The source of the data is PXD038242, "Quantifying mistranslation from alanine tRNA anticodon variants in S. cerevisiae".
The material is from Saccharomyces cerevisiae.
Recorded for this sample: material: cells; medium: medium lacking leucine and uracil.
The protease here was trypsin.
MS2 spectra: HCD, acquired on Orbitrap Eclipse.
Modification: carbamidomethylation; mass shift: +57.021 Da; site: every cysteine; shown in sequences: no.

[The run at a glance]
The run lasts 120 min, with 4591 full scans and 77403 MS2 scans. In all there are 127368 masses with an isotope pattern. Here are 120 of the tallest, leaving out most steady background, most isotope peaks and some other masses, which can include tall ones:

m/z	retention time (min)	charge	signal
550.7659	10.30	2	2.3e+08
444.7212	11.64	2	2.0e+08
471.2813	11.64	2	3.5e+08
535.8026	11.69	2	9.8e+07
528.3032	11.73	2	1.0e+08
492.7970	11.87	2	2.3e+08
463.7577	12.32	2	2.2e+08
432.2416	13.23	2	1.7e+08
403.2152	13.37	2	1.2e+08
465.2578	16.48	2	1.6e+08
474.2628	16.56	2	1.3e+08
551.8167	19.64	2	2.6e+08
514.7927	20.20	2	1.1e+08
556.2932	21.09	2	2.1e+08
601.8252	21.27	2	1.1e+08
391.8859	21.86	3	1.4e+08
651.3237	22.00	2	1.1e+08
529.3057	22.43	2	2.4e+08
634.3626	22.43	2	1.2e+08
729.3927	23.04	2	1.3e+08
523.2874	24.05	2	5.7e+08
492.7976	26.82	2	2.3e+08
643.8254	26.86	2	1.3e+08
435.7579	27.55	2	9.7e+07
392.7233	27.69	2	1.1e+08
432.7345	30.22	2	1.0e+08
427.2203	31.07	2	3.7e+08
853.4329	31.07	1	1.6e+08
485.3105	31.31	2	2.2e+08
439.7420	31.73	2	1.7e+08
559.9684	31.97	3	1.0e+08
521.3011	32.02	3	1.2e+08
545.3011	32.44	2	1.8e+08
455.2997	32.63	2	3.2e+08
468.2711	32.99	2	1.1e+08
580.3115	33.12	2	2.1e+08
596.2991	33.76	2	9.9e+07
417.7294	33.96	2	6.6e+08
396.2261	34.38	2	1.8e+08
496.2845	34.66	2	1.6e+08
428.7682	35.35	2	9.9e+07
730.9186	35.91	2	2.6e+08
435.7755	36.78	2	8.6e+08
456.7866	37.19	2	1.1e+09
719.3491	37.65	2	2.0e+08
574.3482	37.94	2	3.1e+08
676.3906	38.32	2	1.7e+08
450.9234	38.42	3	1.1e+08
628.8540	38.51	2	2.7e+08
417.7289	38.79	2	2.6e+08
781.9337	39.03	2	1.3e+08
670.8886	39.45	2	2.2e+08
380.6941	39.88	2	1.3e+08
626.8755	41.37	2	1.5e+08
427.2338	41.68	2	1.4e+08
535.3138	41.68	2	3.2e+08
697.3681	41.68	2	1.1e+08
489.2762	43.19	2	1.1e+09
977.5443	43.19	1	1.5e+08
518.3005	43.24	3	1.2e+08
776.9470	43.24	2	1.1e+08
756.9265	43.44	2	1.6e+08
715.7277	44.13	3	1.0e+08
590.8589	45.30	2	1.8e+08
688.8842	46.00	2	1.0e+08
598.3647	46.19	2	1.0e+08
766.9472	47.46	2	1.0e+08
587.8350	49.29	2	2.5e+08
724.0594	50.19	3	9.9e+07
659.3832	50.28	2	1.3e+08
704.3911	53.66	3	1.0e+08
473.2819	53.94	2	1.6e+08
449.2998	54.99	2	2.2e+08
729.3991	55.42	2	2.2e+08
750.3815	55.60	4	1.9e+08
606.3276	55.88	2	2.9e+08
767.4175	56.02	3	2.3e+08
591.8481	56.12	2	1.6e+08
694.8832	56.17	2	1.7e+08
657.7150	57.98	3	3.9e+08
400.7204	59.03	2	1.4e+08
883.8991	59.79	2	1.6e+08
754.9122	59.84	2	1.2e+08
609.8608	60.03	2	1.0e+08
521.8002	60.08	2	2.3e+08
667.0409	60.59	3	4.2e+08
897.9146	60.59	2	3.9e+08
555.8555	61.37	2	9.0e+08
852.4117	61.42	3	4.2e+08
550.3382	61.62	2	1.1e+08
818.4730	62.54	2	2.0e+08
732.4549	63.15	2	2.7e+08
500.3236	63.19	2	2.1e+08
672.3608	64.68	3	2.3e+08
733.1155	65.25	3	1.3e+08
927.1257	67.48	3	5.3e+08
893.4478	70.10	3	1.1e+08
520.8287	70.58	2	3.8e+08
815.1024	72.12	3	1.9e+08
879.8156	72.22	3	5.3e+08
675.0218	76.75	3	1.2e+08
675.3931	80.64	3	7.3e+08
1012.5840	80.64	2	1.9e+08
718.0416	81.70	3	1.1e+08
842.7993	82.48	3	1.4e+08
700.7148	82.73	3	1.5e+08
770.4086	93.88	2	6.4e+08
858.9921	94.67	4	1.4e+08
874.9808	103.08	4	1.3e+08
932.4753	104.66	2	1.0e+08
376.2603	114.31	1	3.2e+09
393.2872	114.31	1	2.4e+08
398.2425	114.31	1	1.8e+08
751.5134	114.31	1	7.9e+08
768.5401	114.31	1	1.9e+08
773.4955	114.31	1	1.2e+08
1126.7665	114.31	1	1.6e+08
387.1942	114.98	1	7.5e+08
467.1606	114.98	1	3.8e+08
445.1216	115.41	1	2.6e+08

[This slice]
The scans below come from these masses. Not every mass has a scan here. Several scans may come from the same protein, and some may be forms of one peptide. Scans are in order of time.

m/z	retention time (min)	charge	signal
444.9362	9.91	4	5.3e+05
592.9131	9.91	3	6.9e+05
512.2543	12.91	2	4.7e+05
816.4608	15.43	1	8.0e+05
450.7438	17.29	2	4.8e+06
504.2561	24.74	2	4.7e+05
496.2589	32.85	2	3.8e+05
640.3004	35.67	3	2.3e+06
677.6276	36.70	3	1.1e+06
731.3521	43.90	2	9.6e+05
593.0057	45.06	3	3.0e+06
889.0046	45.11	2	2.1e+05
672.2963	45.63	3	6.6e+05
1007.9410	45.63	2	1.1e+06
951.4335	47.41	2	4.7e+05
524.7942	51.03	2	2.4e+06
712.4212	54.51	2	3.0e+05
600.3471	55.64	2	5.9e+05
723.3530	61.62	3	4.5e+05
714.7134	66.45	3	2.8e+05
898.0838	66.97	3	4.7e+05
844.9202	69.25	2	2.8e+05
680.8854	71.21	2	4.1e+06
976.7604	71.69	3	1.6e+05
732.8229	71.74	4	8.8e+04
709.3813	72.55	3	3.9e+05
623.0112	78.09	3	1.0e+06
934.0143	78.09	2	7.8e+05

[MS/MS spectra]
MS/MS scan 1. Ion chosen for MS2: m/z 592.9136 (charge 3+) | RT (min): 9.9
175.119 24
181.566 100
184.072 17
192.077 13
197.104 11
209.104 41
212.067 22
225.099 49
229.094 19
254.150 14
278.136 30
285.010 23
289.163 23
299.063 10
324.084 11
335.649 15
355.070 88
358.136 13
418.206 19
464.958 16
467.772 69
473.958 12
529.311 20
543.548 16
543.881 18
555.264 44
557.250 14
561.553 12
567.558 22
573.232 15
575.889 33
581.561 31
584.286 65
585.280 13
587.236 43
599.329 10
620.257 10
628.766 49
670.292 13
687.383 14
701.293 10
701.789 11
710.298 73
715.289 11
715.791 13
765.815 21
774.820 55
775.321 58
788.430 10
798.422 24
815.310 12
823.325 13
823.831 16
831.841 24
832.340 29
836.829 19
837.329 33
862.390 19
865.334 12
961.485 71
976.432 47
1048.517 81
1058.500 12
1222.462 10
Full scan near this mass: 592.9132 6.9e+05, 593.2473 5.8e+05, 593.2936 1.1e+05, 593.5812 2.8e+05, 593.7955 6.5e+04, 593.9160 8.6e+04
Peptide matches:
  NNEYGRDEEDHENR (99%)
Fragment annotation:
| m/z | ion |
|---|---|
| 175.119 | y1+ |
| 212.067 | b2-NH3+ |
| 229.094 | b2+ |
| 278.136 | y4++ |
| 289.163 | y2+ |
| 335.649 | y5++ |
| 358.136 | b3+ |
| 418.206 | y3+ |
| 555.264 | y4+ |
| 587.236 | precursor-NH3+++ |
| 620.257 | y10-NH3++ |
| 628.766 | y10++ |
| 670.292 | y5+ |
| 701.293 | y11-H2O++ |
| 701.789 | y11-NH3++ |
| 710.298 | y11++ |
| 765.815 | y12-H2O++ |
| 774.820 | y12++ |
| 775.321 | y12++ iso1 |
| 823.325 | y13-NH3++ |
| 823.831 | y13-NH3++ iso1 |
| 831.841 | y13++ |
| 832.340 | y13++ iso1 |
| 1222.462 | b10+ |
Probable second peptide in the scan: HSYAQSSHIR [z=2] - b2+ 225.099, y5+ 599.329, y7+ 798.422, y8+ 961.485, y9+ 1048.517

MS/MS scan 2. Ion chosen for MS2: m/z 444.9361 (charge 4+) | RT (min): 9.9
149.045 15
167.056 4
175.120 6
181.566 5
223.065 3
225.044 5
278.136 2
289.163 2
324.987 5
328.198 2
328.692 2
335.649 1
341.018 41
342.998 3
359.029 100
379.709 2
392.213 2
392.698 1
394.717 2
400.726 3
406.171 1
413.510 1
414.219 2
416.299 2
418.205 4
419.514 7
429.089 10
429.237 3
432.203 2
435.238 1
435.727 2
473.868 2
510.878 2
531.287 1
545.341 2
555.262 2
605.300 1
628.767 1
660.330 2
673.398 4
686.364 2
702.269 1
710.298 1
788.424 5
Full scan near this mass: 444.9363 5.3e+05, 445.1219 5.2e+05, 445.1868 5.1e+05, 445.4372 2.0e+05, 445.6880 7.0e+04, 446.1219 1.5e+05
The same neutral mass as scan 1, in a different charge state and at about the same time. The peaks in common include that scan's y1+, y2+, y3+, y4+, y4++, y5++, y10++ and y11++.
Peptide matches:
  NNEYGRDEEDHENR (90%)
Fragment annotation:
| m/z | ion |
|---|---|
| 175.120 | y1+ |
| 278.136 | y4++ |
| 289.163 | y2+ |
| 335.649 | y5++ |
| 418.205 | y3+ |
| 419.514 | y10+++ |
| 473.868 | y11+++ |
| 555.262 | y4+ |
| 628.767 | y10++ |
| 710.298 | y11++ |

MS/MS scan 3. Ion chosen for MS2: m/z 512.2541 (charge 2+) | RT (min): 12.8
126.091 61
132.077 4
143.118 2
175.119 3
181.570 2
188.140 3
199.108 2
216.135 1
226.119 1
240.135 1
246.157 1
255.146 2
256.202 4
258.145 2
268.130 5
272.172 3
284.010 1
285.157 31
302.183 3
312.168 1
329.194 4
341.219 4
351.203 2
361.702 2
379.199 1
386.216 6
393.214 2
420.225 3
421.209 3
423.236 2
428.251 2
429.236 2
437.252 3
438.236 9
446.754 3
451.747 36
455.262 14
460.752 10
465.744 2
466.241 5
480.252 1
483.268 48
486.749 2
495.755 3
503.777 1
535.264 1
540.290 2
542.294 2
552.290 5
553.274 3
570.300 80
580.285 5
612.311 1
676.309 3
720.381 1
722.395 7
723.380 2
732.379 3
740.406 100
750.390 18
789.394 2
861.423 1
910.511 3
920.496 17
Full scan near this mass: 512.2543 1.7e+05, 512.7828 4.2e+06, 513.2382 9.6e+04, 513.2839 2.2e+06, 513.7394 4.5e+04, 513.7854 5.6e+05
Peptide matches:
  K[Acetyl]LM[Oxidation]M[Oxidation]AEAR (90%)
Fragment annotation:
| m/z | ion |
|---|---|
| 126.091 | K(ac)-NH3 immonium |
| 143.118 | a1+ |
| 175.119 | y1+ |
| 246.157 | y2+ |
| 256.202 | a2+ |
| 480.252 | precursor-CH4SO++ |
| 676.309 | y6-CH4SO+ |
| 789.394 | y7-CH4SO+ |

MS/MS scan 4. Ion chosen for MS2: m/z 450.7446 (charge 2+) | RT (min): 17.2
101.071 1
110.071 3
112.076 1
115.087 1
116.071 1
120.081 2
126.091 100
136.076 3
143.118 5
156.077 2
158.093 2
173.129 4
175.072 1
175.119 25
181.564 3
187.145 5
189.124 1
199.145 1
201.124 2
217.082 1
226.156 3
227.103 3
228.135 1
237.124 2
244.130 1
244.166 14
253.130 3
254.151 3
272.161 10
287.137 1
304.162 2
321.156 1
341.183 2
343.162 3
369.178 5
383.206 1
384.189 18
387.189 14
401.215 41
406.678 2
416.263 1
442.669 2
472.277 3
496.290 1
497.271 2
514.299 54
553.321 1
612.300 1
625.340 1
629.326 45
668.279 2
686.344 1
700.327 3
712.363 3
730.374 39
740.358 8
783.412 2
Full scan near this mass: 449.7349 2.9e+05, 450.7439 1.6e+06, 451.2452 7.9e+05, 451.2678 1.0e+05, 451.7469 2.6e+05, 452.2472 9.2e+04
Peptide matches:
  K[Acetyl]TDIPER (95%)
Fragment annotation:
| m/z | ion |
|---|---|
| 126.091 | K(ac)-NH3 immonium |
| 143.118 | a1+ |
| 158.093 | y1-NH3+ |
| 175.119 | y1+ |
| 217.082 | int(TD) |
| 227.103 | int(PE) |
| 244.166 | a2+ |
| 254.151 | b2-H2O+ |
| 272.161 | b2+ |
| 287.137 | y2-NH3+ |
| 304.162 | y2+ |
| 369.178 | b3-H2O+ |
| 383.206 | y3-H2O+ |
| 384.189 | y3-NH3+ |
| 387.189 | b3+ |
| 401.215 | y3+ |
| 496.290 | y4-H2O+ |
| 497.271 | y4-NH3+ |
| 514.299 | y4+ |
| 612.300 | y5-NH3+ |
| 629.326 | y5+ |
| 712.363 | y6-H2O+ |
| 730.374 | y6+ |

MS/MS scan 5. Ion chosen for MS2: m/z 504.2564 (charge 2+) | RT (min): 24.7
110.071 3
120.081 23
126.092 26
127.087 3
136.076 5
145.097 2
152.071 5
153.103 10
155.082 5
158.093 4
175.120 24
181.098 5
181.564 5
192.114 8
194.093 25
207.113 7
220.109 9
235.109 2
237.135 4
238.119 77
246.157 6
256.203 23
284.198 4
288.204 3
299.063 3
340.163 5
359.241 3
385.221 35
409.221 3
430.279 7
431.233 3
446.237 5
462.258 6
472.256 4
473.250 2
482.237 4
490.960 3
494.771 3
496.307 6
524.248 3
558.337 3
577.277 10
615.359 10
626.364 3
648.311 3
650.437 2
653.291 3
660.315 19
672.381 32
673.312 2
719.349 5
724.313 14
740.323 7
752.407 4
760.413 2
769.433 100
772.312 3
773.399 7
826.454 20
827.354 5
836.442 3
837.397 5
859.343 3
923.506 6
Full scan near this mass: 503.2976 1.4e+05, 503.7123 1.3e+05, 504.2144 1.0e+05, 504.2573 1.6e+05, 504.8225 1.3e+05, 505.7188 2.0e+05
Peptide matches:
  K[Acetyl]LM[Oxidation]MAEAR (90%)
Fragment annotation:
| m/z | ion |
|---|---|
| 126.092 | K(ac)-NH3 immonium |
| 158.093 | y1-NH3+ |
| 175.120 | y1+ |
| 246.157 | y2+ |
| 256.203 | a2+ |
| 284.198 | b2+ |
| 431.233 | b3+ |
| 446.237 | y4+ |
| 472.256 | precursor-CH4SO++ |
| 577.277 | y5+ |
| 660.315 | y6-CH4SO+ |
| 724.313 | y6+ |
| 773.399 | y7-CH4SO+ |
| 837.397 | y7+ |

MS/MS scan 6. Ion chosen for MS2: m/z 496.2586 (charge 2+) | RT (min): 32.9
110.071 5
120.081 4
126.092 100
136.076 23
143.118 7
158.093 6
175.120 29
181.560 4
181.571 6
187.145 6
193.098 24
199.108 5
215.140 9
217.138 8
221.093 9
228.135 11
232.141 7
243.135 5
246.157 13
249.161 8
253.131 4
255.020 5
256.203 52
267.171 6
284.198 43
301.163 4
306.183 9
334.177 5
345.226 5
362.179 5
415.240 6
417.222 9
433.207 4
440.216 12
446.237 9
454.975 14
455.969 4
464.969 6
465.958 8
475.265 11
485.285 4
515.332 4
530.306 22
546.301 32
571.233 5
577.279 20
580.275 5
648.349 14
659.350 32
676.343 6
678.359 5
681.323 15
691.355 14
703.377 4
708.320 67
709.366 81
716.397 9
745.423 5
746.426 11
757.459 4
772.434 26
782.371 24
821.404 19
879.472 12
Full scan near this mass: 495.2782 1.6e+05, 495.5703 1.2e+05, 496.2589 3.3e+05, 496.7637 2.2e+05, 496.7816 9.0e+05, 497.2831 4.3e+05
Relative to scan 5, the neutral mass is about 16.00 Da lighter. Shared peaks include that scan's b2+, y1+, y2+, y4+ and y5+. Moved by the same mass: scan 5's b3+ to 415.240, y6+ to 708.320, y7+ to 821.404.
Peptide matches:
  K[Acetyl]LMMAEAR (99%)
Fragment annotation:
| m/z | ion |
|---|---|
| 126.092 | K(ac)-NH3 immonium |
| 143.118 | a1+ |
| 158.093 | y1-NH3+ |
| 175.120 | y1+ |
| 246.157 | y2+ |
| 256.203 | a2+ |
| 267.171 | b2-NH3+ |
| 284.198 | b2+ |
| 415.240 | b3+ |
| 446.237 | y4+ |
| 577.279 | y5+ |
| 708.320 | y6+ |
| 821.404 | y7+ |

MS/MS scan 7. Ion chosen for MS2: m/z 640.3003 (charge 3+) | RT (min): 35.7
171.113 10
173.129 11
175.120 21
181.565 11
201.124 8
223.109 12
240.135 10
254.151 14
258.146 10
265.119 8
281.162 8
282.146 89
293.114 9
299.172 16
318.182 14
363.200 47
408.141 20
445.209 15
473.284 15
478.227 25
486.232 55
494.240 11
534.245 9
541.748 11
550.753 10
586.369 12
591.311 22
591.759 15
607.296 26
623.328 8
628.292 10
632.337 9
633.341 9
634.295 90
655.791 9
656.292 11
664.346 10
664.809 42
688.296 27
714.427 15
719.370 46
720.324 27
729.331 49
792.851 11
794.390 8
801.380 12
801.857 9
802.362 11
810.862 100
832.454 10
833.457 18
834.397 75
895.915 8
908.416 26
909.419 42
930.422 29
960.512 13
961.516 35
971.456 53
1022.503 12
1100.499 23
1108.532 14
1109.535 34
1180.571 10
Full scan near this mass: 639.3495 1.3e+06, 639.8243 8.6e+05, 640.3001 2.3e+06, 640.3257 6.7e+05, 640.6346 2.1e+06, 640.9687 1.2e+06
Peptide matches:
  QK[Acetyl]YEDLEHDQLDSTR (99%)
Fragment annotation:
| m/z | ion |
|---|---|
| 175.120 | y1+ |
| 223.109 | b3-NH3++ |
| 265.119 | int(YE-CO) |
| 281.162 | b2-H2O+ |
| 282.146 | b2-NH3+ |
| 293.114 | int(YE) |
| 299.172 | b2+ |
| 363.200 | y3+ |
| 408.141 | int(YED) |
| 445.209 | b3-NH3+ |
| 478.227 | y4+ |
| 486.232 | y8++ |
| 494.240 | int(HDQL) |
| 534.245 | b8-H2O++ |
| 541.748 | y9-H2O++ |
| 550.753 | y9++ |
| 591.311 | y5+ |
| 591.759 | b9-H2O++ |
| 607.296 | y10++ |
| 634.295 | precursor-H2O+++ |
| 655.791 | b10-H2O++ |
| 656.292 | y11-NH3++ |
| 664.809 | y11++ |
| 688.296 | b5-H2O+ |
| 719.370 | y6+ |
| 720.324 | y12-H2O++ |
| 729.331 | y12++ |
| 801.380 | b6-H2O+ |
| 801.857 | y13-H2O++ |
| 802.362 | b6-NH3+ |
| 810.862 | y13++ |
| 834.397 | y7+ |
| 895.915 | y14++ |
| 930.422 | b7-H2O+ |
| 971.456 | y8+ |
| 1100.499 | y9+ |

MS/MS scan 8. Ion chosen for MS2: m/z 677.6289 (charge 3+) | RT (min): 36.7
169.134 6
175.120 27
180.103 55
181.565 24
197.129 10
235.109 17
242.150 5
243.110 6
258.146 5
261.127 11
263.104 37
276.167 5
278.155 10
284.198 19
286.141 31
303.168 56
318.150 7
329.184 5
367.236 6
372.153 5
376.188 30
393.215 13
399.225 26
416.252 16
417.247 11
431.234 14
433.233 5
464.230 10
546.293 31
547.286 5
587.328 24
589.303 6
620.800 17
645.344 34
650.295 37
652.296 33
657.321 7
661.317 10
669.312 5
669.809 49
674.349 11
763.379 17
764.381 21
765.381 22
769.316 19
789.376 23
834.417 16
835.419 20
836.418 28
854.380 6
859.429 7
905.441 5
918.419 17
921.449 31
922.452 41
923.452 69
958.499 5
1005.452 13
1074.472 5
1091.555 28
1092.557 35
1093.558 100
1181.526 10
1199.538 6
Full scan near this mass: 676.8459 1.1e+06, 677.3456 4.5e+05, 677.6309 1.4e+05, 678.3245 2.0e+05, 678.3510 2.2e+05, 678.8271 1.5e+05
Peptide matches:
  AGITDYGNM[Oxidation]SSEDQELER (90%)
Fragment annotation:
| m/z | ion |
|---|---|
| 175.120 | y1+ |
| 242.150 | b3+ |
| 417.247 | y3+ |
| 546.293 | y4+ |
| 657.321 | y5-NH3+ |
| 674.349 | y5+ |
| 789.376 | y6+ |
| 918.419 | y7+ |
| 1005.452 | y8+ |
| 1074.472 | y9-H2O+ |

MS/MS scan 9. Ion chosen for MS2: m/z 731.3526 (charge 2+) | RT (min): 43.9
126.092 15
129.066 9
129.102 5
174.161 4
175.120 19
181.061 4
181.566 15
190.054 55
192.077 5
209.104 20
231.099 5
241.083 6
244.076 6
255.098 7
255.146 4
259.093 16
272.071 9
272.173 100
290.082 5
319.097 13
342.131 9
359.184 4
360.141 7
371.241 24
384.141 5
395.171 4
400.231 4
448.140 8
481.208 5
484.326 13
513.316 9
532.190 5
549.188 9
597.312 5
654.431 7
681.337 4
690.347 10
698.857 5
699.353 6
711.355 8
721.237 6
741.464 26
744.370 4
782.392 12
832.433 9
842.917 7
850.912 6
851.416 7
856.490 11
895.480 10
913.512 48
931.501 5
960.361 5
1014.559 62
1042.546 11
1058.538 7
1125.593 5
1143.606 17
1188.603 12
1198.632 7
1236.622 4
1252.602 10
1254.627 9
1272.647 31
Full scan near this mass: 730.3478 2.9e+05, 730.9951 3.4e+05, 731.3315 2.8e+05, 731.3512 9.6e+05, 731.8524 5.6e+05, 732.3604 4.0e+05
Peptide matches:
  [Acetyl]-M[Oxidation]EETGDSK[Acetyl]LVPR (99%)
Fragment annotation:
| m/z | ion |
|---|---|
| 126.092 | K(ac)-NH3 immonium |
| 175.120 | y1+ |
| 190.054 | b1+ |
| 231.099 | int(ET) |
| 241.083 | int(EE-H2O) |
| 255.098 | b2-CH4SO+ |
| 255.146 | y2-NH3+ |
| 259.093 | int(EE) |
| 272.173 | y2+ |
| 319.097 | b2+ |
| 342.131 | int(EET-H2O) |
| 360.141 | int(EET) |
| 371.241 | y3+ |
| 384.141 | b3-CH4SO+ |
| 448.140 | b3+ |
| 484.326 | y4+ |
| 549.188 | b4+ |
| 654.431 | y5+ |
| 699.353 | precursor-CH4SO++ |
| 721.237 | b6+ |
| 741.464 | y6+ |
| 856.490 | y7+ |
| 913.512 | y8+ |
| 960.361 | b8-H2O+ |
| 1014.559 | y9+ |
| 1125.593 | y10-H2O+ |
| 1143.606 | y10+ |
| 1254.627 | y11-H2O+ |
| 1272.647 | y11+ |

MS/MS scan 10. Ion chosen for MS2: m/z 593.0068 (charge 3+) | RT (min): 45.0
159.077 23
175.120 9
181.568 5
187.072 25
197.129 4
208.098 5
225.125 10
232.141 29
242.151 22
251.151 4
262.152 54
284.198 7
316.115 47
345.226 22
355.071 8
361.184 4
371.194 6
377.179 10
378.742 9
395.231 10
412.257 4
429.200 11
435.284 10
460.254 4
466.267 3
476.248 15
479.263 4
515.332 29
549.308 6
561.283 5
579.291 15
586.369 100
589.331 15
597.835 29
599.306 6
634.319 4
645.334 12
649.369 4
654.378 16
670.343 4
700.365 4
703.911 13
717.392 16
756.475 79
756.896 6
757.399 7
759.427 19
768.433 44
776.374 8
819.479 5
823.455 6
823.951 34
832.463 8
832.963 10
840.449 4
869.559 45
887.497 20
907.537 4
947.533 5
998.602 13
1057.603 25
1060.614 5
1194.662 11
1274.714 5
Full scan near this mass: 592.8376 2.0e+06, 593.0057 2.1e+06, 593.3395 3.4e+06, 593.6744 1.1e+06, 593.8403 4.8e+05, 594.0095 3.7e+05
Peptide matches:
  LQEVLHK[Acetyl]K[Acetyl]QIVDSR (90%)
Fragment annotation:
| m/z | ion |
|---|---|
| 175.120 | y1+ |
| 225.125 | b2-NH3+ |
| 242.151 | b2+ |
| 262.152 | y2+ |
| 371.194 | b3+ |
| 377.179 | y3+ |
| 412.257 | int(K[Acetyl]QI) |
| 476.248 | y4+ |
| 479.263 | int(EVLH) |
| 589.331 | y5+ |
| 597.835 | y9++ |
| 654.378 | y10++ |
| 700.365 | y6-NH3+ |
| 703.911 | y11++ |
| 717.392 | y6+ |
| 759.427 | y12-H2O++ |
| 768.433 | y12++ |
| 823.455 | y13-H2O++ |
| 823.951 | y13-NH3++ |
| 832.463 | y13++ |
| 832.963 | y13++ iso1 |
| 887.497 | y7+ |
| 1057.603 | y8+ |
| 1060.614 | b8+ |
| 1194.662 | y9+ |

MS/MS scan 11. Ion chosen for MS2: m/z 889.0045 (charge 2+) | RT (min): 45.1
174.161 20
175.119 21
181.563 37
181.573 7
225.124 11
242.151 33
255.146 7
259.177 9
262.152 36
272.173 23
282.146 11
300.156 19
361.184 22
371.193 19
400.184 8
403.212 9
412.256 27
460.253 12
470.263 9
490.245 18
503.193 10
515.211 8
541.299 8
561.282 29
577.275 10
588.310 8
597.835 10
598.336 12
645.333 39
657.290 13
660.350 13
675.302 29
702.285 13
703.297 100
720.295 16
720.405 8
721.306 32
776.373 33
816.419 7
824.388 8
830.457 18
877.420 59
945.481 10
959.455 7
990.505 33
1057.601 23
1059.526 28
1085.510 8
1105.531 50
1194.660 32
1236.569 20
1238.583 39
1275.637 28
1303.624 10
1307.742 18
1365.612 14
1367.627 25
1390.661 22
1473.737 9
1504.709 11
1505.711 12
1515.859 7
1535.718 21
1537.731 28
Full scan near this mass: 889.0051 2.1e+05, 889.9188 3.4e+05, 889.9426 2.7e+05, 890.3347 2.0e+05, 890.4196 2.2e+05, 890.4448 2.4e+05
Same neutral mass as scan 10, in a different charge state and at about the same time. Recurring here: that scan's b2+, b3+, y1+, y2+, y8+, y9+ and y9++.
Peptide matches:
  LQEVLHK[Acetyl]K[Acetyl]QIVDSR (80%)
  another sequence or form (20%)
Fragment annotation:
| m/z | ion |
|---|---|
| 175.119 | y1+ |
| 225.124 | b2-NH3+ |
| 242.151 | b2+ |
| 262.152 | y2+ |
| 371.193 | b3+ |
| 470.263 | b4+ |
| 597.835 | y9++ |
| 598.336 | y9++ iso1 |
| 720.405 | b6+ |
| 1057.601 | y8+ |
| 1194.660 | y9+ |
| 1307.742 | y10+ |
| 1515.859 | b12+ |

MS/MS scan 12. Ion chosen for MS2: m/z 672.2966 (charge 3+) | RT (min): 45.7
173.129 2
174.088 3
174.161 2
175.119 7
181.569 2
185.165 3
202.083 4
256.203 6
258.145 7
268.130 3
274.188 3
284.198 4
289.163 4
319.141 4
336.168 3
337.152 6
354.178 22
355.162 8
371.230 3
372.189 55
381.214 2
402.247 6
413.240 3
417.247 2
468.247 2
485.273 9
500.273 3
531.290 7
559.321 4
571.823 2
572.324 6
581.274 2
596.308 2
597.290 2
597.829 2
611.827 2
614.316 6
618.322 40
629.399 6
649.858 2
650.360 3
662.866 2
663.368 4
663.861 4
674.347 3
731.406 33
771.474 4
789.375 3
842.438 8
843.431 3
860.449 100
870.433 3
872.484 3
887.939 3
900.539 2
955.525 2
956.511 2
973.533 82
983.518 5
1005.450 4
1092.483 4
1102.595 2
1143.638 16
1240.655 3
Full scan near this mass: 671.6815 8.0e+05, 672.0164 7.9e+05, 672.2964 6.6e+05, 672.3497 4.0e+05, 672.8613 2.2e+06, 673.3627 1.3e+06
Against scan 8, this peptide measures about 16.00 Da lighter. Recurring here: scan 8's y1+, y3+, y5+, y6+ and y8+.
Peptide matches:
  AGITDYGNMSSEDQELER (90%)
Fragment annotation:
| m/z | ion |
|---|---|
| 175.119 | y1+ |
| 417.247 | y3+ |
| 674.347 | y5+ |
| 789.375 | y6+ |
| 1005.450 | y8+ |
| 1092.483 | y9+ |

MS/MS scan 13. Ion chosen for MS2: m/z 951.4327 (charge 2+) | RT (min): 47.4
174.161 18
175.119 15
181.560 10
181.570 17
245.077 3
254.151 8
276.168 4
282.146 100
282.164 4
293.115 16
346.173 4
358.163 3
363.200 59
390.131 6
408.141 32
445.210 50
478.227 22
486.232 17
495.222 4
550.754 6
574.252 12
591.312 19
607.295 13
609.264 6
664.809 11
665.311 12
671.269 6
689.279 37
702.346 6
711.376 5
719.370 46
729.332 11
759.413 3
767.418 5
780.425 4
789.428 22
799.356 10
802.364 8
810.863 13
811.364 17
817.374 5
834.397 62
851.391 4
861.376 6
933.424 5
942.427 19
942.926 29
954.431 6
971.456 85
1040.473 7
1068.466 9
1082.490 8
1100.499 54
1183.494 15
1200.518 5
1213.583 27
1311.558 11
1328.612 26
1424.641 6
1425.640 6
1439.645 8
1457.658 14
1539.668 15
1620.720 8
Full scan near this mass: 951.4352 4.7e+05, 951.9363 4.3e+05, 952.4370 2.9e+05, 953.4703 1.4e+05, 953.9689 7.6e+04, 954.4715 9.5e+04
Compared with scan 7, the neutral mass is about 17.03 Da lighter. Recurring here: that scan's y8+, y8++, y9+, y9++, y10++, y11++, y12++ and y13++. Shifted by that mass: scan 7's b2+ to 282.146.
Peptide matches:
  [Gln->pyro-Glu]-QK[Acetyl]YEDLEHDQLDSTR (99%)
Fragment annotation:
| m/z | ion |
|---|---|
| 175.119 | y1+ |
| 245.077 | int(ED) |
| 254.151 | a2+ |
| 276.168 | y2+ |
| 282.146 | b2+ |
| 293.115 | int(YE) |
| 346.173 | y3-NH3+ |
| 358.163 | int(EDL) |
| 363.200 | y3+ |
| 390.131 | int(YED-H2O) |
| 408.141 | int(YED) |
| 445.210 | b3+ |
| 478.227 | y4+ |
| 486.232 | y8++ |
| 495.222 | int(DLEH) |
| 550.754 | y9++ |
| 574.252 | b4+ |
| 591.312 | y5+ |
| 607.295 | y10++ |
| 664.809 | y11++ |
| 665.311 | y11++ iso1 |
| 671.269 | b5-H2O+ |
| 689.279 | b5+ |
| 702.346 | y6-NH3+ |
| 719.370 | y6+ |
| 729.332 | y12++ |
| 802.364 | b6+ |
| 810.863 | y13++ |
| 811.364 | y13++ iso1 |
| 817.374 | y7-NH3+ |
| 834.397 | y7+ |
| 942.427 | precursor-H2O++ |
| 942.926 | precursor-NH3++ |
| 954.431 | y8-NH3+ |
| 971.456 | y8+ |
| 1040.473 | a8+ |
| 1068.466 | b8+ |
| 1082.490 | y9-H2O+ |
| 1100.499 | y9+ |
| 1183.494 | b9+ |
| 1213.583 | y10+ |
| 1311.558 | b10+ |
| 1328.612 | y11+ |
| 1424.641 | b11+ |
| 1425.640 | b11+ iso1 |
| 1439.645 | y12-H2O+ |
| 1457.658 | y12+ |
| 1539.668 | b12+ |
| 1620.720 | y13+ |

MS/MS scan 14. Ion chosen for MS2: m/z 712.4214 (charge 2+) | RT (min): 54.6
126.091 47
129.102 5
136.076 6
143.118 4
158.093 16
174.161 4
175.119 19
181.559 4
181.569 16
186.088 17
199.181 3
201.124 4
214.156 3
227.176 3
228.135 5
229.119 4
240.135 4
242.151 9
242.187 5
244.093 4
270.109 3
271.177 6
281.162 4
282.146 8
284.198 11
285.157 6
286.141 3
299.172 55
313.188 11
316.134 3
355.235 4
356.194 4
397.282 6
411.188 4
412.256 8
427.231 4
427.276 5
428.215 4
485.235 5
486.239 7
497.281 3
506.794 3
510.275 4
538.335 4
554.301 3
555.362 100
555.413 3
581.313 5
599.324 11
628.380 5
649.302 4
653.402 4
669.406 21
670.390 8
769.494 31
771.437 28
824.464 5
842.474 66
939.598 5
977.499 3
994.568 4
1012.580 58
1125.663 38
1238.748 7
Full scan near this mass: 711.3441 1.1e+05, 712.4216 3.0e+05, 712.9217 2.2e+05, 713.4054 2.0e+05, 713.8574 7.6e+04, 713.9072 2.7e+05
Peptide matches:
  NALLK[Acetyl]ATDPK[Acetyl]LR (90%)
Fragment annotation:
| m/z | ion |
|---|---|
| 126.091 | K(ac)-NH3 immonium |
| 143.118 | K(ac) immonium |
| 158.093 | a2+ |
| 175.119 | y1+ |
| 186.088 | b2+ |
| 199.181 | int(LL-CO) |
| 214.156 | int(K[Acetyl]A-CO) |
| 227.176 | int(LL) |
| 242.151 | int(K[Acetyl]A) |
| 271.177 | a3+ |
| 281.162 | b3-H2O+ |
| 282.146 | b3-NH3+ |
| 284.198 | int(LK[Acetyl]) |
| 299.172 | b3+ |
| 355.235 | int(LK[Acetyl]A) |
| 397.282 | int(LLK[Acetyl]) |
| 412.256 | b4+ |
| 506.794 | y8++ |
| 538.335 | y4-NH3+ |
| 555.362 | y4+ |
| 653.402 | b6+ |
| 670.390 | y5+ |
| 771.437 | y6+ |
| 824.464 | y7-H2O+ |
| 842.474 | y7+ |
| 994.568 | y8-H2O+ |
| 1012.580 | y8+ |
| 1125.663 | y9+ |
| 1238.748 | y10+ |

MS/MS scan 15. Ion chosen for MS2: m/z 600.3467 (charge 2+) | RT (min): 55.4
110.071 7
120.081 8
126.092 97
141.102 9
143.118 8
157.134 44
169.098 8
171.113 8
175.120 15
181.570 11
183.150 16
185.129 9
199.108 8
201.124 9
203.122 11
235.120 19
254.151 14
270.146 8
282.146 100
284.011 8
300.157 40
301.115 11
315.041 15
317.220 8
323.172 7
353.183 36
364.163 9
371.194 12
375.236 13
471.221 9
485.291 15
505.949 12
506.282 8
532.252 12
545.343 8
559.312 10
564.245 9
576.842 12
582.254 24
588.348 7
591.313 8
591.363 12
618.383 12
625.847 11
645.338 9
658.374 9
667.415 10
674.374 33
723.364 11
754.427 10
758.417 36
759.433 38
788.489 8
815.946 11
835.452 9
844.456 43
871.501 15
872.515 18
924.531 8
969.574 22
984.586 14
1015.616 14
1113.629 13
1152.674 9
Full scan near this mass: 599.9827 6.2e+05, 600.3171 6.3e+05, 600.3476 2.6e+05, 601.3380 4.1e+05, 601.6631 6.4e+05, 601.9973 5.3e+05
Peptide matches:
  MVPIDVVK[Acetyl]TR (90%)
Fragment annotation:
| m/z | ion |
|---|---|
| 126.092 | K(ac)-NH3 immonium |
| 143.118 | K(ac) immonium |
| 175.120 | y1+ |
| 203.122 | a2+ |
| 485.291 | y8++ |
| 545.343 | y4+ |
| 754.427 | b7+ |
| 759.433 | y6+ |
| 872.515 | y7+ |
| 924.531 | b8+ |
| 969.574 | y8+ |

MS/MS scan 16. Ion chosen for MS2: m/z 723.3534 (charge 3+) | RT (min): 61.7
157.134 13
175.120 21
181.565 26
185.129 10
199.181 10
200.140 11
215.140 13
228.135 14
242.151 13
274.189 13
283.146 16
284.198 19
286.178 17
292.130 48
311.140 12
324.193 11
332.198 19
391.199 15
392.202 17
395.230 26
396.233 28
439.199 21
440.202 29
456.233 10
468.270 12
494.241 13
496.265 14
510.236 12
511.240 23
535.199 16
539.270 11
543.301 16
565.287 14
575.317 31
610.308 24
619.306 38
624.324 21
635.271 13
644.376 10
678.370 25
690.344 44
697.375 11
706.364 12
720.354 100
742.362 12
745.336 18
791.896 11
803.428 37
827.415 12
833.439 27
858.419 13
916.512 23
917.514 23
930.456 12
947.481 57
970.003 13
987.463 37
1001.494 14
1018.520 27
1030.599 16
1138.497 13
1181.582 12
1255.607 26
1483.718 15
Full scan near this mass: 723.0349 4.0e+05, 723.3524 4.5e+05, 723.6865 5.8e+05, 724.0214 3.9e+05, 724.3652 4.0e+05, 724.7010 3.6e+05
Peptide matches:
  YM[Oxidation]HSPLLEYANLTSEEVR (99%)
Fragment annotation:
| m/z | ion |
|---|---|
| 175.120 | y1+ |
| 274.189 | y2+ |
| 535.199 | b4+ |
| 619.306 | y5+ |
| 720.354 | y6+ |
| 745.336 | b6+ |
| 833.439 | y7+ |
| 858.419 | b7+ |
| 930.456 | y8-NH3+ |
| 947.481 | y8+ |
| 987.463 | b8+ |
| 1001.494 | y9-NH3+ |
| 1018.520 | y9+ |
| 1181.582 | y10+ |

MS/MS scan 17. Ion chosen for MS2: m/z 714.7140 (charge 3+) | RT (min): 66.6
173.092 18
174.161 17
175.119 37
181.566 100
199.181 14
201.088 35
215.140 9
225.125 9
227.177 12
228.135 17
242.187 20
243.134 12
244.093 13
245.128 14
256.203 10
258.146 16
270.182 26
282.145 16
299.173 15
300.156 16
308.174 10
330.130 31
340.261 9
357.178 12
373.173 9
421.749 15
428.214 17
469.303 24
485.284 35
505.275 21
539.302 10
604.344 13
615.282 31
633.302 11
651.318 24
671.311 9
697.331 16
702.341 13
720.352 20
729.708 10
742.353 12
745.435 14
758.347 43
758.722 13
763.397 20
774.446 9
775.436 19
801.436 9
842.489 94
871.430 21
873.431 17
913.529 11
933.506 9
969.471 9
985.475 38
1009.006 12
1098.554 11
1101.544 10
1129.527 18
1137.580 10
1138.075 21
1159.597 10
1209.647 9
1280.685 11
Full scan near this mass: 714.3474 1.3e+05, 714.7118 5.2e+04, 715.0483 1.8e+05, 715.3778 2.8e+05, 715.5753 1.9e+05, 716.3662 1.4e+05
Peptide matches:
  HK[Acetyl]FM[Oxidation]TK[Acetyl]LDQAPFIPNVR (85%)
  another sequence or form (15%)
Fragment annotation:
| m/z | ion |
|---|---|
| 175.119 | y1+ |
| 308.174 | b2+ |
| 357.178 | int(LDQ) |
| 421.749 | y7++ |
| 428.214 | b6-H2O++ |
| 485.284 | y4+ |
| 745.435 | y6+ |
| 842.489 | y7+ |
| 873.431 | b6+ |
| 913.529 | y8+ |
| 1101.544 | b8+ |

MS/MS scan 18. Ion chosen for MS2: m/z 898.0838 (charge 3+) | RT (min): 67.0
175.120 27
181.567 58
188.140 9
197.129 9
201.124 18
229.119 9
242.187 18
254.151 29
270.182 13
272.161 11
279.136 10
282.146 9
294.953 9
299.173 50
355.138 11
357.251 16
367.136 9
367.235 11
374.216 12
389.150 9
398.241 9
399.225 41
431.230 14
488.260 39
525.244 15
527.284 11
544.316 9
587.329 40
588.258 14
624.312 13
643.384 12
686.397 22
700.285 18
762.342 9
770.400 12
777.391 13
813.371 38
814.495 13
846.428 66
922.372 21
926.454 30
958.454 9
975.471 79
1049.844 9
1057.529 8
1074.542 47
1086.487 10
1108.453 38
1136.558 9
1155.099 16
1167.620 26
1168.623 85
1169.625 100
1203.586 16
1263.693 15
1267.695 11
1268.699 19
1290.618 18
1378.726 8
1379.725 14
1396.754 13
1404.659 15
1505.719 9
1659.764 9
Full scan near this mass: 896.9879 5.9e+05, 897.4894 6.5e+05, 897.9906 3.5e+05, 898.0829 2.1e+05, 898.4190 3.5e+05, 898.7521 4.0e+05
Peptide matches:
  FWHNDIICTTNSEVECVVNAQR (99%)
Fragment annotation:
| m/z | ion |
|---|---|
| 175.120 | y1+ |
| 367.136 | int(HND) |
| 374.216 | y3+ |
| 389.150 | int(VEC) |
| 488.260 | y4+ |
| 587.329 | y5+ |
| 686.397 | y6+ |
| 700.285 | b5+ |
| 813.371 | b6+ |
| 846.428 | y7+ |
| 926.454 | b7+ |
| 958.454 | y8-NH3+ |
| 975.471 | y8+ |
| 1074.542 | y9+ |
| 1086.487 | b8+ |
| 1203.586 | y10+ |
| 1290.618 | y11+ |
| 1404.659 | y12+ |
| 1505.719 | y13+ |

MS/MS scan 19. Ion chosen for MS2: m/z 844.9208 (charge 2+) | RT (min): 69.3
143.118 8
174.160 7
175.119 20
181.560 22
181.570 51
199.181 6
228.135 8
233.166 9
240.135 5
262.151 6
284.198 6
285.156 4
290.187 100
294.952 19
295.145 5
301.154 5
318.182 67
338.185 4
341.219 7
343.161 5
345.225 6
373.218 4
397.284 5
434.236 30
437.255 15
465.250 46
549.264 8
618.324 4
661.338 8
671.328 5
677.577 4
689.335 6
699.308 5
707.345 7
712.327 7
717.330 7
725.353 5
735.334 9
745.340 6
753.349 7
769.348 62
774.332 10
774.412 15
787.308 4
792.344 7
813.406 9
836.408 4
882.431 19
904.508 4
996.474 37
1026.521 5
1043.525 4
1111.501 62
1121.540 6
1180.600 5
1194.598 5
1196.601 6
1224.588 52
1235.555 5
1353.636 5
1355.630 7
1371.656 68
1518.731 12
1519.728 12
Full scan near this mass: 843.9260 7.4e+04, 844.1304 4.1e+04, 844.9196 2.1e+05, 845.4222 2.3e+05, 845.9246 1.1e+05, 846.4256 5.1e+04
Peptide matches:
  K[Acetyl]FFIDNLGYDTASR (99%)
Fragment annotation:
| m/z | ion |
|---|---|
| 143.118 | a1+ |
| 175.119 | y1+ |
| 228.135 | int(NL) |
| 262.151 | y2+ |
| 285.156 | int(NLG) |
| 290.187 | a2+ |
| 295.145 | int(FF) |
| 301.154 | b2-NH3+ |
| 318.182 | b2+ |
| 343.161 | int(IDN) |
| 434.236 | y4+ |
| 437.255 | a3+ |
| 465.250 | b3+ |
| 549.264 | y5+ |
| 712.327 | y6+ |
| 769.348 | y7+ |
| 836.408 | precursor-NH3++ |
| 882.431 | y8+ |
| 996.474 | y9+ |
| 1111.501 | y10+ |
| 1224.588 | y11+ |
| 1353.636 | y12-H2O+ |
| 1371.656 | y12+ |
| 1518.731 | y13+ |
| 1519.728 | y13+ iso1 |

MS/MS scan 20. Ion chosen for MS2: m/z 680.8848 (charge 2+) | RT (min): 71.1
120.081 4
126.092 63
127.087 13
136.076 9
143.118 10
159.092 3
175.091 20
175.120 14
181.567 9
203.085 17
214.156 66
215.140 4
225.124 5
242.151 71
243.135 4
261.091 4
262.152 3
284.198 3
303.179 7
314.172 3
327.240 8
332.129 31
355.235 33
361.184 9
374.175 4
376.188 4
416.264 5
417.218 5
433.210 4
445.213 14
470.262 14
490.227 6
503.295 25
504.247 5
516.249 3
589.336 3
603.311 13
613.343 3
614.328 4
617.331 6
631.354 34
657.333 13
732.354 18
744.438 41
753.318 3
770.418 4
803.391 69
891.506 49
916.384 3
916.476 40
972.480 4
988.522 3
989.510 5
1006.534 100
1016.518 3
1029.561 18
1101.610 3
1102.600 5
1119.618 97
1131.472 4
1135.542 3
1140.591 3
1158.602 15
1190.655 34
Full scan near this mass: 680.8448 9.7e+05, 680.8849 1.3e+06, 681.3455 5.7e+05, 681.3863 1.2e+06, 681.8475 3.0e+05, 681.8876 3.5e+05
Peptide matches:
  K[Acetyl]AIDFLQSLQR (99%)
Fragment annotation:
| m/z | ion |
|---|---|
| 120.081 | F immonium |
| 126.092 | K(ac)-NH3 immonium |
| 143.118 | a1+ |
| 175.120 | y1+ |
| 214.156 | a2+ |
| 225.124 | b2-NH3+ |
| 242.151 | b2+ |
| 303.179 | y2+ |
| 327.240 | a3+ |
| 355.235 | b3+ |
| 376.188 | int(IDF) |
| 416.264 | y3+ |
| 470.262 | b4+ |
| 503.295 | y4+ |
| 504.247 | int(DFLQ) |
| 589.336 | a5+ |
| 613.343 | y5-H2O+ |
| 614.328 | y5-NH3+ |
| 617.331 | b5+ |
| 631.354 | y5+ |
| 744.438 | y6+ |
| 891.506 | y7+ |
| 988.522 | y8-H2O+ |
| 989.510 | y8-NH3+ |
| 1006.534 | y8+ |
| 1101.610 | y9-H2O+ |
| 1102.600 | y9-NH3+ |
| 1119.618 | y9+ |
| 1190.655 | y10+ |
Probable second peptide in the scan: AMELIAELEGER [z=2] - b2+ 203.085, b3+ 332.129, y3+ 361.184, b4+ 445.213, y4+ 490.227, y5+ 603.311, y6+ 732.354, y7+ 803.391, y8+ 916.476, y9+ 1029.561, y10+ 1158.602

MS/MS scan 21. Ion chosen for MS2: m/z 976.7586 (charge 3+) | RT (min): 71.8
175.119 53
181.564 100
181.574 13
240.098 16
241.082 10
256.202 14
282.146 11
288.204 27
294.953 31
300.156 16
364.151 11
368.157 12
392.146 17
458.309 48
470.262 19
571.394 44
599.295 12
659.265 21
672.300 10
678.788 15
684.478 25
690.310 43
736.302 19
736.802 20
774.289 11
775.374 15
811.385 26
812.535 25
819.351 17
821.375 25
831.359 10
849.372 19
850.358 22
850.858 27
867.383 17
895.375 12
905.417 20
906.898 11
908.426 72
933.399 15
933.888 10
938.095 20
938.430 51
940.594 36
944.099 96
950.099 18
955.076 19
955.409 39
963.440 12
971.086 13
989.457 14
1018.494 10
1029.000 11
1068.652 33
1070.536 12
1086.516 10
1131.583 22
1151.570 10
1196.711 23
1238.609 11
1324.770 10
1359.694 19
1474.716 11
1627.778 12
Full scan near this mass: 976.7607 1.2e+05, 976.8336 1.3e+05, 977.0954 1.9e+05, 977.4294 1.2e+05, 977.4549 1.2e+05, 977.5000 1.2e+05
Peptide matches:
  EREEDDRLS[Phospho]EDDLDLLMENAGVER (85%)
  another sequence or form (15%)
Fragment annotation:
| m/z | ion |
|---|---|
| 175.119 | y1+ |
| 659.265 | b5+ |
| 678.788 | b11-H3PO4++ |
| 736.302 | b12-H3PO4++ |
| 736.802 | b12-H3PO4++ iso1 |
| 774.289 | b6+ |
| 850.358 | b14-H3PO4++ |
| 850.858 | b14-H3PO4++ iso1 |
| 905.417 | y8+ |
| 906.898 | b15-H3PO4++ |
| 944.099 | precursor-H3PO4+++ |
| 963.440 | b16-H3PO4++ |
| 971.086 | precursor-NH3+++ |
| 1018.494 | y9+ |
| 1029.000 | y18-H3PO4++ |
| 1086.516 | y19-H3PO4++ |
| 1131.583 | y10+ |
| 1359.694 | y12+ |
| 1474.716 | y13+ |

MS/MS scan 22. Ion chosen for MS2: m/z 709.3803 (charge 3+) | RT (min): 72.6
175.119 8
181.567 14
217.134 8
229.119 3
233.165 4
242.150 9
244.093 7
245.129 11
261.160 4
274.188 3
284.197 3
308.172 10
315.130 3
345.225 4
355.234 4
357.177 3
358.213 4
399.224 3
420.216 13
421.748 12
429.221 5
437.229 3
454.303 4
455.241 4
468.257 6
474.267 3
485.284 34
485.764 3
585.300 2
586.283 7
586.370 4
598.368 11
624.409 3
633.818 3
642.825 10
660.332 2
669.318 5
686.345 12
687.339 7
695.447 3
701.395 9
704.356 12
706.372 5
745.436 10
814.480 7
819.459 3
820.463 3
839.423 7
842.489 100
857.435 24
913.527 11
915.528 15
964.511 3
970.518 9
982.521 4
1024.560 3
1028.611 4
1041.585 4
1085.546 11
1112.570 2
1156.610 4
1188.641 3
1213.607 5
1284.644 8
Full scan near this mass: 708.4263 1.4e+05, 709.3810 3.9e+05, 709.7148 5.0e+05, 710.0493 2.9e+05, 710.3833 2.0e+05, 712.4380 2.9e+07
Against scan 17, the neutral mass is about 16.00 Da lighter. Recurring here: that scan's b2+, y1+, y4+, y6+, y7+, y7++ and y8+. Moved by the same mass: scan 17's b6+ to 857.435, b8+ to 1085.546.
Peptide matches:
  HK[Acetyl]FMTK[Acetyl]LDQAPFIPNVR (90%)
Fragment annotation:
| m/z | ion |
|---|---|
| 175.119 | y1+ |
| 217.134 | int(PF-CO) |
| 229.119 | int(LD) |
| 233.165 | int(FI-CO) |
| 244.093 | int(DQ) |
| 245.129 | int(PF) |
| 261.160 | int(FI) |
| 274.188 | y2+ |
| 284.197 | int(K[Acetyl]L) |
| 308.172 | b2+ |
| 315.130 | int(DQA) |
| 357.177 | int(LDQ) |
| 358.213 | int(PFI) |
| 399.224 | int(K[Acetyl]LD) |
| 420.216 | b6-H2O++ |
| 421.748 | y7++ |
| 429.221 | b6++ |
| 437.229 | b3-H2O+ |
| 455.241 | b3+ |
| 468.257 | y4-NH3+ |
| 485.284 | y4+ |
| 485.764 | b7++ |
| 586.283 | b4+ |
| 598.368 | y5+ |
| 633.818 | b10-H2O++ |
| 642.825 | b10++ |
| 669.318 | b5-H2O+ |
| 745.436 | y6+ |
| 839.423 | b6-H2O+ |
| 842.489 | y7+ |
| 857.435 | b6+ |
| 913.527 | y8+ |
| 970.518 | b7+ |
| 1024.560 | y9-NH3+ |
| 1041.585 | y9+ |
| 1085.546 | b8+ |
| 1156.610 | y10+ |
| 1213.607 | b9+ |
| 1284.644 | b10+ |

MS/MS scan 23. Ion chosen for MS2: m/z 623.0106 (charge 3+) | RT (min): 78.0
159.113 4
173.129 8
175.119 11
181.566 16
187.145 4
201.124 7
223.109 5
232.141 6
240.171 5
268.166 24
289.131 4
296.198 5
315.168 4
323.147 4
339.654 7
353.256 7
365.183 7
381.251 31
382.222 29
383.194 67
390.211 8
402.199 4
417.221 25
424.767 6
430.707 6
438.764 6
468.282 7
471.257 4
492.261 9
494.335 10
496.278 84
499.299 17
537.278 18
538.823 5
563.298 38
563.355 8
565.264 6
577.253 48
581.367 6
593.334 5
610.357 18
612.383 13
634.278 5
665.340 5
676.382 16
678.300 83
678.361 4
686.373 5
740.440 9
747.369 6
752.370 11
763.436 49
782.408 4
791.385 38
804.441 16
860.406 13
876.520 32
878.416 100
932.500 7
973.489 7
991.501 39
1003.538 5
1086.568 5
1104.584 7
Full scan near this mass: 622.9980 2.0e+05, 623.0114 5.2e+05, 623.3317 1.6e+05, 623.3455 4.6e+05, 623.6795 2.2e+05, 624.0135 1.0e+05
Peptide matches:
  DPK[Acetyl]IPK[Acetyl]ILSLTCGQGR (80%)
  another sequence or form (20%)
Fragment annotation:
| m/z | ion |
|---|---|
| 173.129 | int(LS-CO) |
| 175.119 | y1+ |
| 201.124 | int(LS) |
| 232.141 | y2+ |
| 240.171 | int(PK[Acetyl]-CO) |
| 268.166 | int(PK[Acetyl]) |
| 289.131 | y5++ |
| 339.654 | y6++ |
| 365.183 | b3-H2O+ |
| 381.251 | int(PK[Acetyl]I) |
| 382.222 | b6++ |
| 383.194 | b3+ |
| 417.221 | y4+ |
| 430.707 | y8-H2O++ |
| 438.764 | b7++ |
| 468.282 | a4+ |
| 494.335 | int(IPK[Acetyl]I) |
| 496.278 | b4+ |
| 538.823 | b9++ |
| 577.253 | y5+ |
| 581.367 | int(PK[Acetyl]ILS) |
| 593.334 | b5+ |
| 678.300 | y6+ |
| 686.373 | y12++ |
| 763.436 | b6+ |
| 791.385 | y7+ |
| 860.406 | y8-H2O+ |
| 876.520 | b7+ |
| 878.416 | y8+ |
| 973.489 | y9-H2O+ |
| 991.501 | y9+ |
| 1086.568 | y10-H2O+ |
| 1104.584 | y10+ |

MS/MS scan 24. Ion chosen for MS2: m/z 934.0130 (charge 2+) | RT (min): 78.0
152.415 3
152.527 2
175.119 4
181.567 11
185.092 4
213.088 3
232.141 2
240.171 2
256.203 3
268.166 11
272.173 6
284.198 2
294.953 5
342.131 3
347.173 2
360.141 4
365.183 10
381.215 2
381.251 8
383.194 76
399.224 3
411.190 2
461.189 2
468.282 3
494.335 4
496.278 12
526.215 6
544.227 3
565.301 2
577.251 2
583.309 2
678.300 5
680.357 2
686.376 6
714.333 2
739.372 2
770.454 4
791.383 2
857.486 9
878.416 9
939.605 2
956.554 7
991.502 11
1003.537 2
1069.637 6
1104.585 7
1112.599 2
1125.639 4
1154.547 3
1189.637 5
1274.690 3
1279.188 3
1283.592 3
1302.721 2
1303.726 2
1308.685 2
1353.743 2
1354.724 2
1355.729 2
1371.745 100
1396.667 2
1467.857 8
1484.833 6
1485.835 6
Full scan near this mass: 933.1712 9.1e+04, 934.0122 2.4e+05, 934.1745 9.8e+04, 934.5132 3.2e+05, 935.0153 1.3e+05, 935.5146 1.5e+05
Peptide matches:
  DPK[Acetyl]IPK[Acetyl]ILSLTCGQGR (90%)
Fragment annotation:
| m/z | ion |
|---|---|
| 175.119 | y1+ |
| 185.092 | a2+ |
| 213.088 | b2+ |
| 232.141 | y2+ |
| 240.171 | int(PK[Acetyl]-CO) |
| 256.203 | int(K[Acetyl]I-CO) |
| 268.166 | int(PK[Acetyl]) |
| 284.198 | int(K[Acetyl]I) |
| 365.183 | b3-H2O+ |
| 381.251 | int(PK[Acetyl]I) |
| 383.194 | b3+ |
| 468.282 | a4+ |
| 494.335 | int(IPK[Acetyl]I) |
| 496.278 | b4+ |
| 577.251 | y5+ |
| 678.300 | y6+ |
| 686.376 | y12++ |
| 791.383 | y7+ |
| 878.416 | y8+ |
| 991.502 | y9+ |
| 1104.585 | y10+ |
| 1274.690 | y11+ |
| 1353.743 | y12-H2O+ |
| 1354.724 | y12-NH3+ |
| 1355.729 | y12-NH3+ iso1 |
| 1371.745 | y12+ |
| 1484.833 | y13+ |
| 1485.835 | y13+ iso1 |

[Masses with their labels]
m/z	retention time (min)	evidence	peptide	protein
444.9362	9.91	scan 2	NNEYGRDEEDHENR	SPT6
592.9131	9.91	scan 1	NNEYGRDEEDHENR	SPT6
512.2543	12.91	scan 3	K[Acetyl]LM[Oxidation]M[Oxidation]AEAR	SPT6
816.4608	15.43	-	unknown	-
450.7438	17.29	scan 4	K[Acetyl]TDIPER	SPT6
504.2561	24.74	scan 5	K[Acetyl]LM[Oxidation]MAEAR	SPT6
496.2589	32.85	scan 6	K[Acetyl]LMMAEAR	SPT6
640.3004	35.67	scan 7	QK[Acetyl]YEDLEHDQLDSTR	SPT6
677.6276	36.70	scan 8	AGITDYGNM[Oxidation]SSEDQELER	SPT6
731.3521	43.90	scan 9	[Acetyl]-M[Oxidation]EETGDSK[Acetyl]LVPR	SPT6
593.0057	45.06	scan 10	LQEVLHK[Acetyl]K[Acetyl]QIVDSR	SPT6
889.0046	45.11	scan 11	LQEVLHK[Acetyl]K[Acetyl]QIVDSR (uncertain)	SPT6, if the peptide is right
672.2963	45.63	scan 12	AGITDYGNMSSEDQELER	SPT6
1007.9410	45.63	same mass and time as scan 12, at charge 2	AGITDYGNMSSEDQELER	SPT6
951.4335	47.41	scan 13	[Gln->pyro-Glu]-QK[Acetyl]YEDLEHDQLDSTR	SPT6
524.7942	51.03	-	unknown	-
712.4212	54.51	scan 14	NALLK[Acetyl]ATDPK[Acetyl]LR	HSE1
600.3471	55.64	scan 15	MVPIDVVK[Acetyl]TR	MIR1
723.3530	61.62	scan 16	YM[Oxidation]HSPLLEYANLTSEEVR	SPT6
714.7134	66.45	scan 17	HK[Acetyl]FM[Oxidation]TK[Acetyl]LDQAPFIPNVR	SPT6
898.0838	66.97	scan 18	FWHNDIICTTNSEVECVVNAQR	SPT6
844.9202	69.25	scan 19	K[Acetyl]FFIDNLGYDTASR	MIR1
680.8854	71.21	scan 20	K[Acetyl]AIDFLQSLQR	SPT6
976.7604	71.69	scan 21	EREEDDRLS[Phospho]EDDLDLLMENAGVER	SPT6
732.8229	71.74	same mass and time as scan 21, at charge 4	EREEDDRLS[Phospho]EDDLDLLMENAGVER	SPT6
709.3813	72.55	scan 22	HK[Acetyl]FMTK[Acetyl]LDQAPFIPNVR	SPT6
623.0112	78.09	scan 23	DPK[Acetyl]IPK[Acetyl]ILSLTCGQGR (uncertain)	SPT6, if the peptide is right
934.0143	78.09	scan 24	DPK[Acetyl]IPK[Acetyl]ILSLTCGQGR	SPT6

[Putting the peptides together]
- Scans 1, 2, 3, 4, 5, 6, 7, 8, 9, 10, 12, 13, 16, 17, 18, 20, 21, 22 and 24: 13 peptides of Transcription elongation factor SPT6 (SPT6, P23615). These scans cover residues 1-12, 86-109, 170-183, 319-325, 331-348, 727-759, 827-840, 883-900, 958-968, 1006-1020, 1145-1166 and 1239-1246 of its 1451 residues. Scans 11 and 23 may belong here too.
- Scans 15 and 19: 2 peptides of Mitochondrial phosphate carrier protein (MIR1, P23641). These scans cover residues 35-44 and 99-112 of its 311 residues.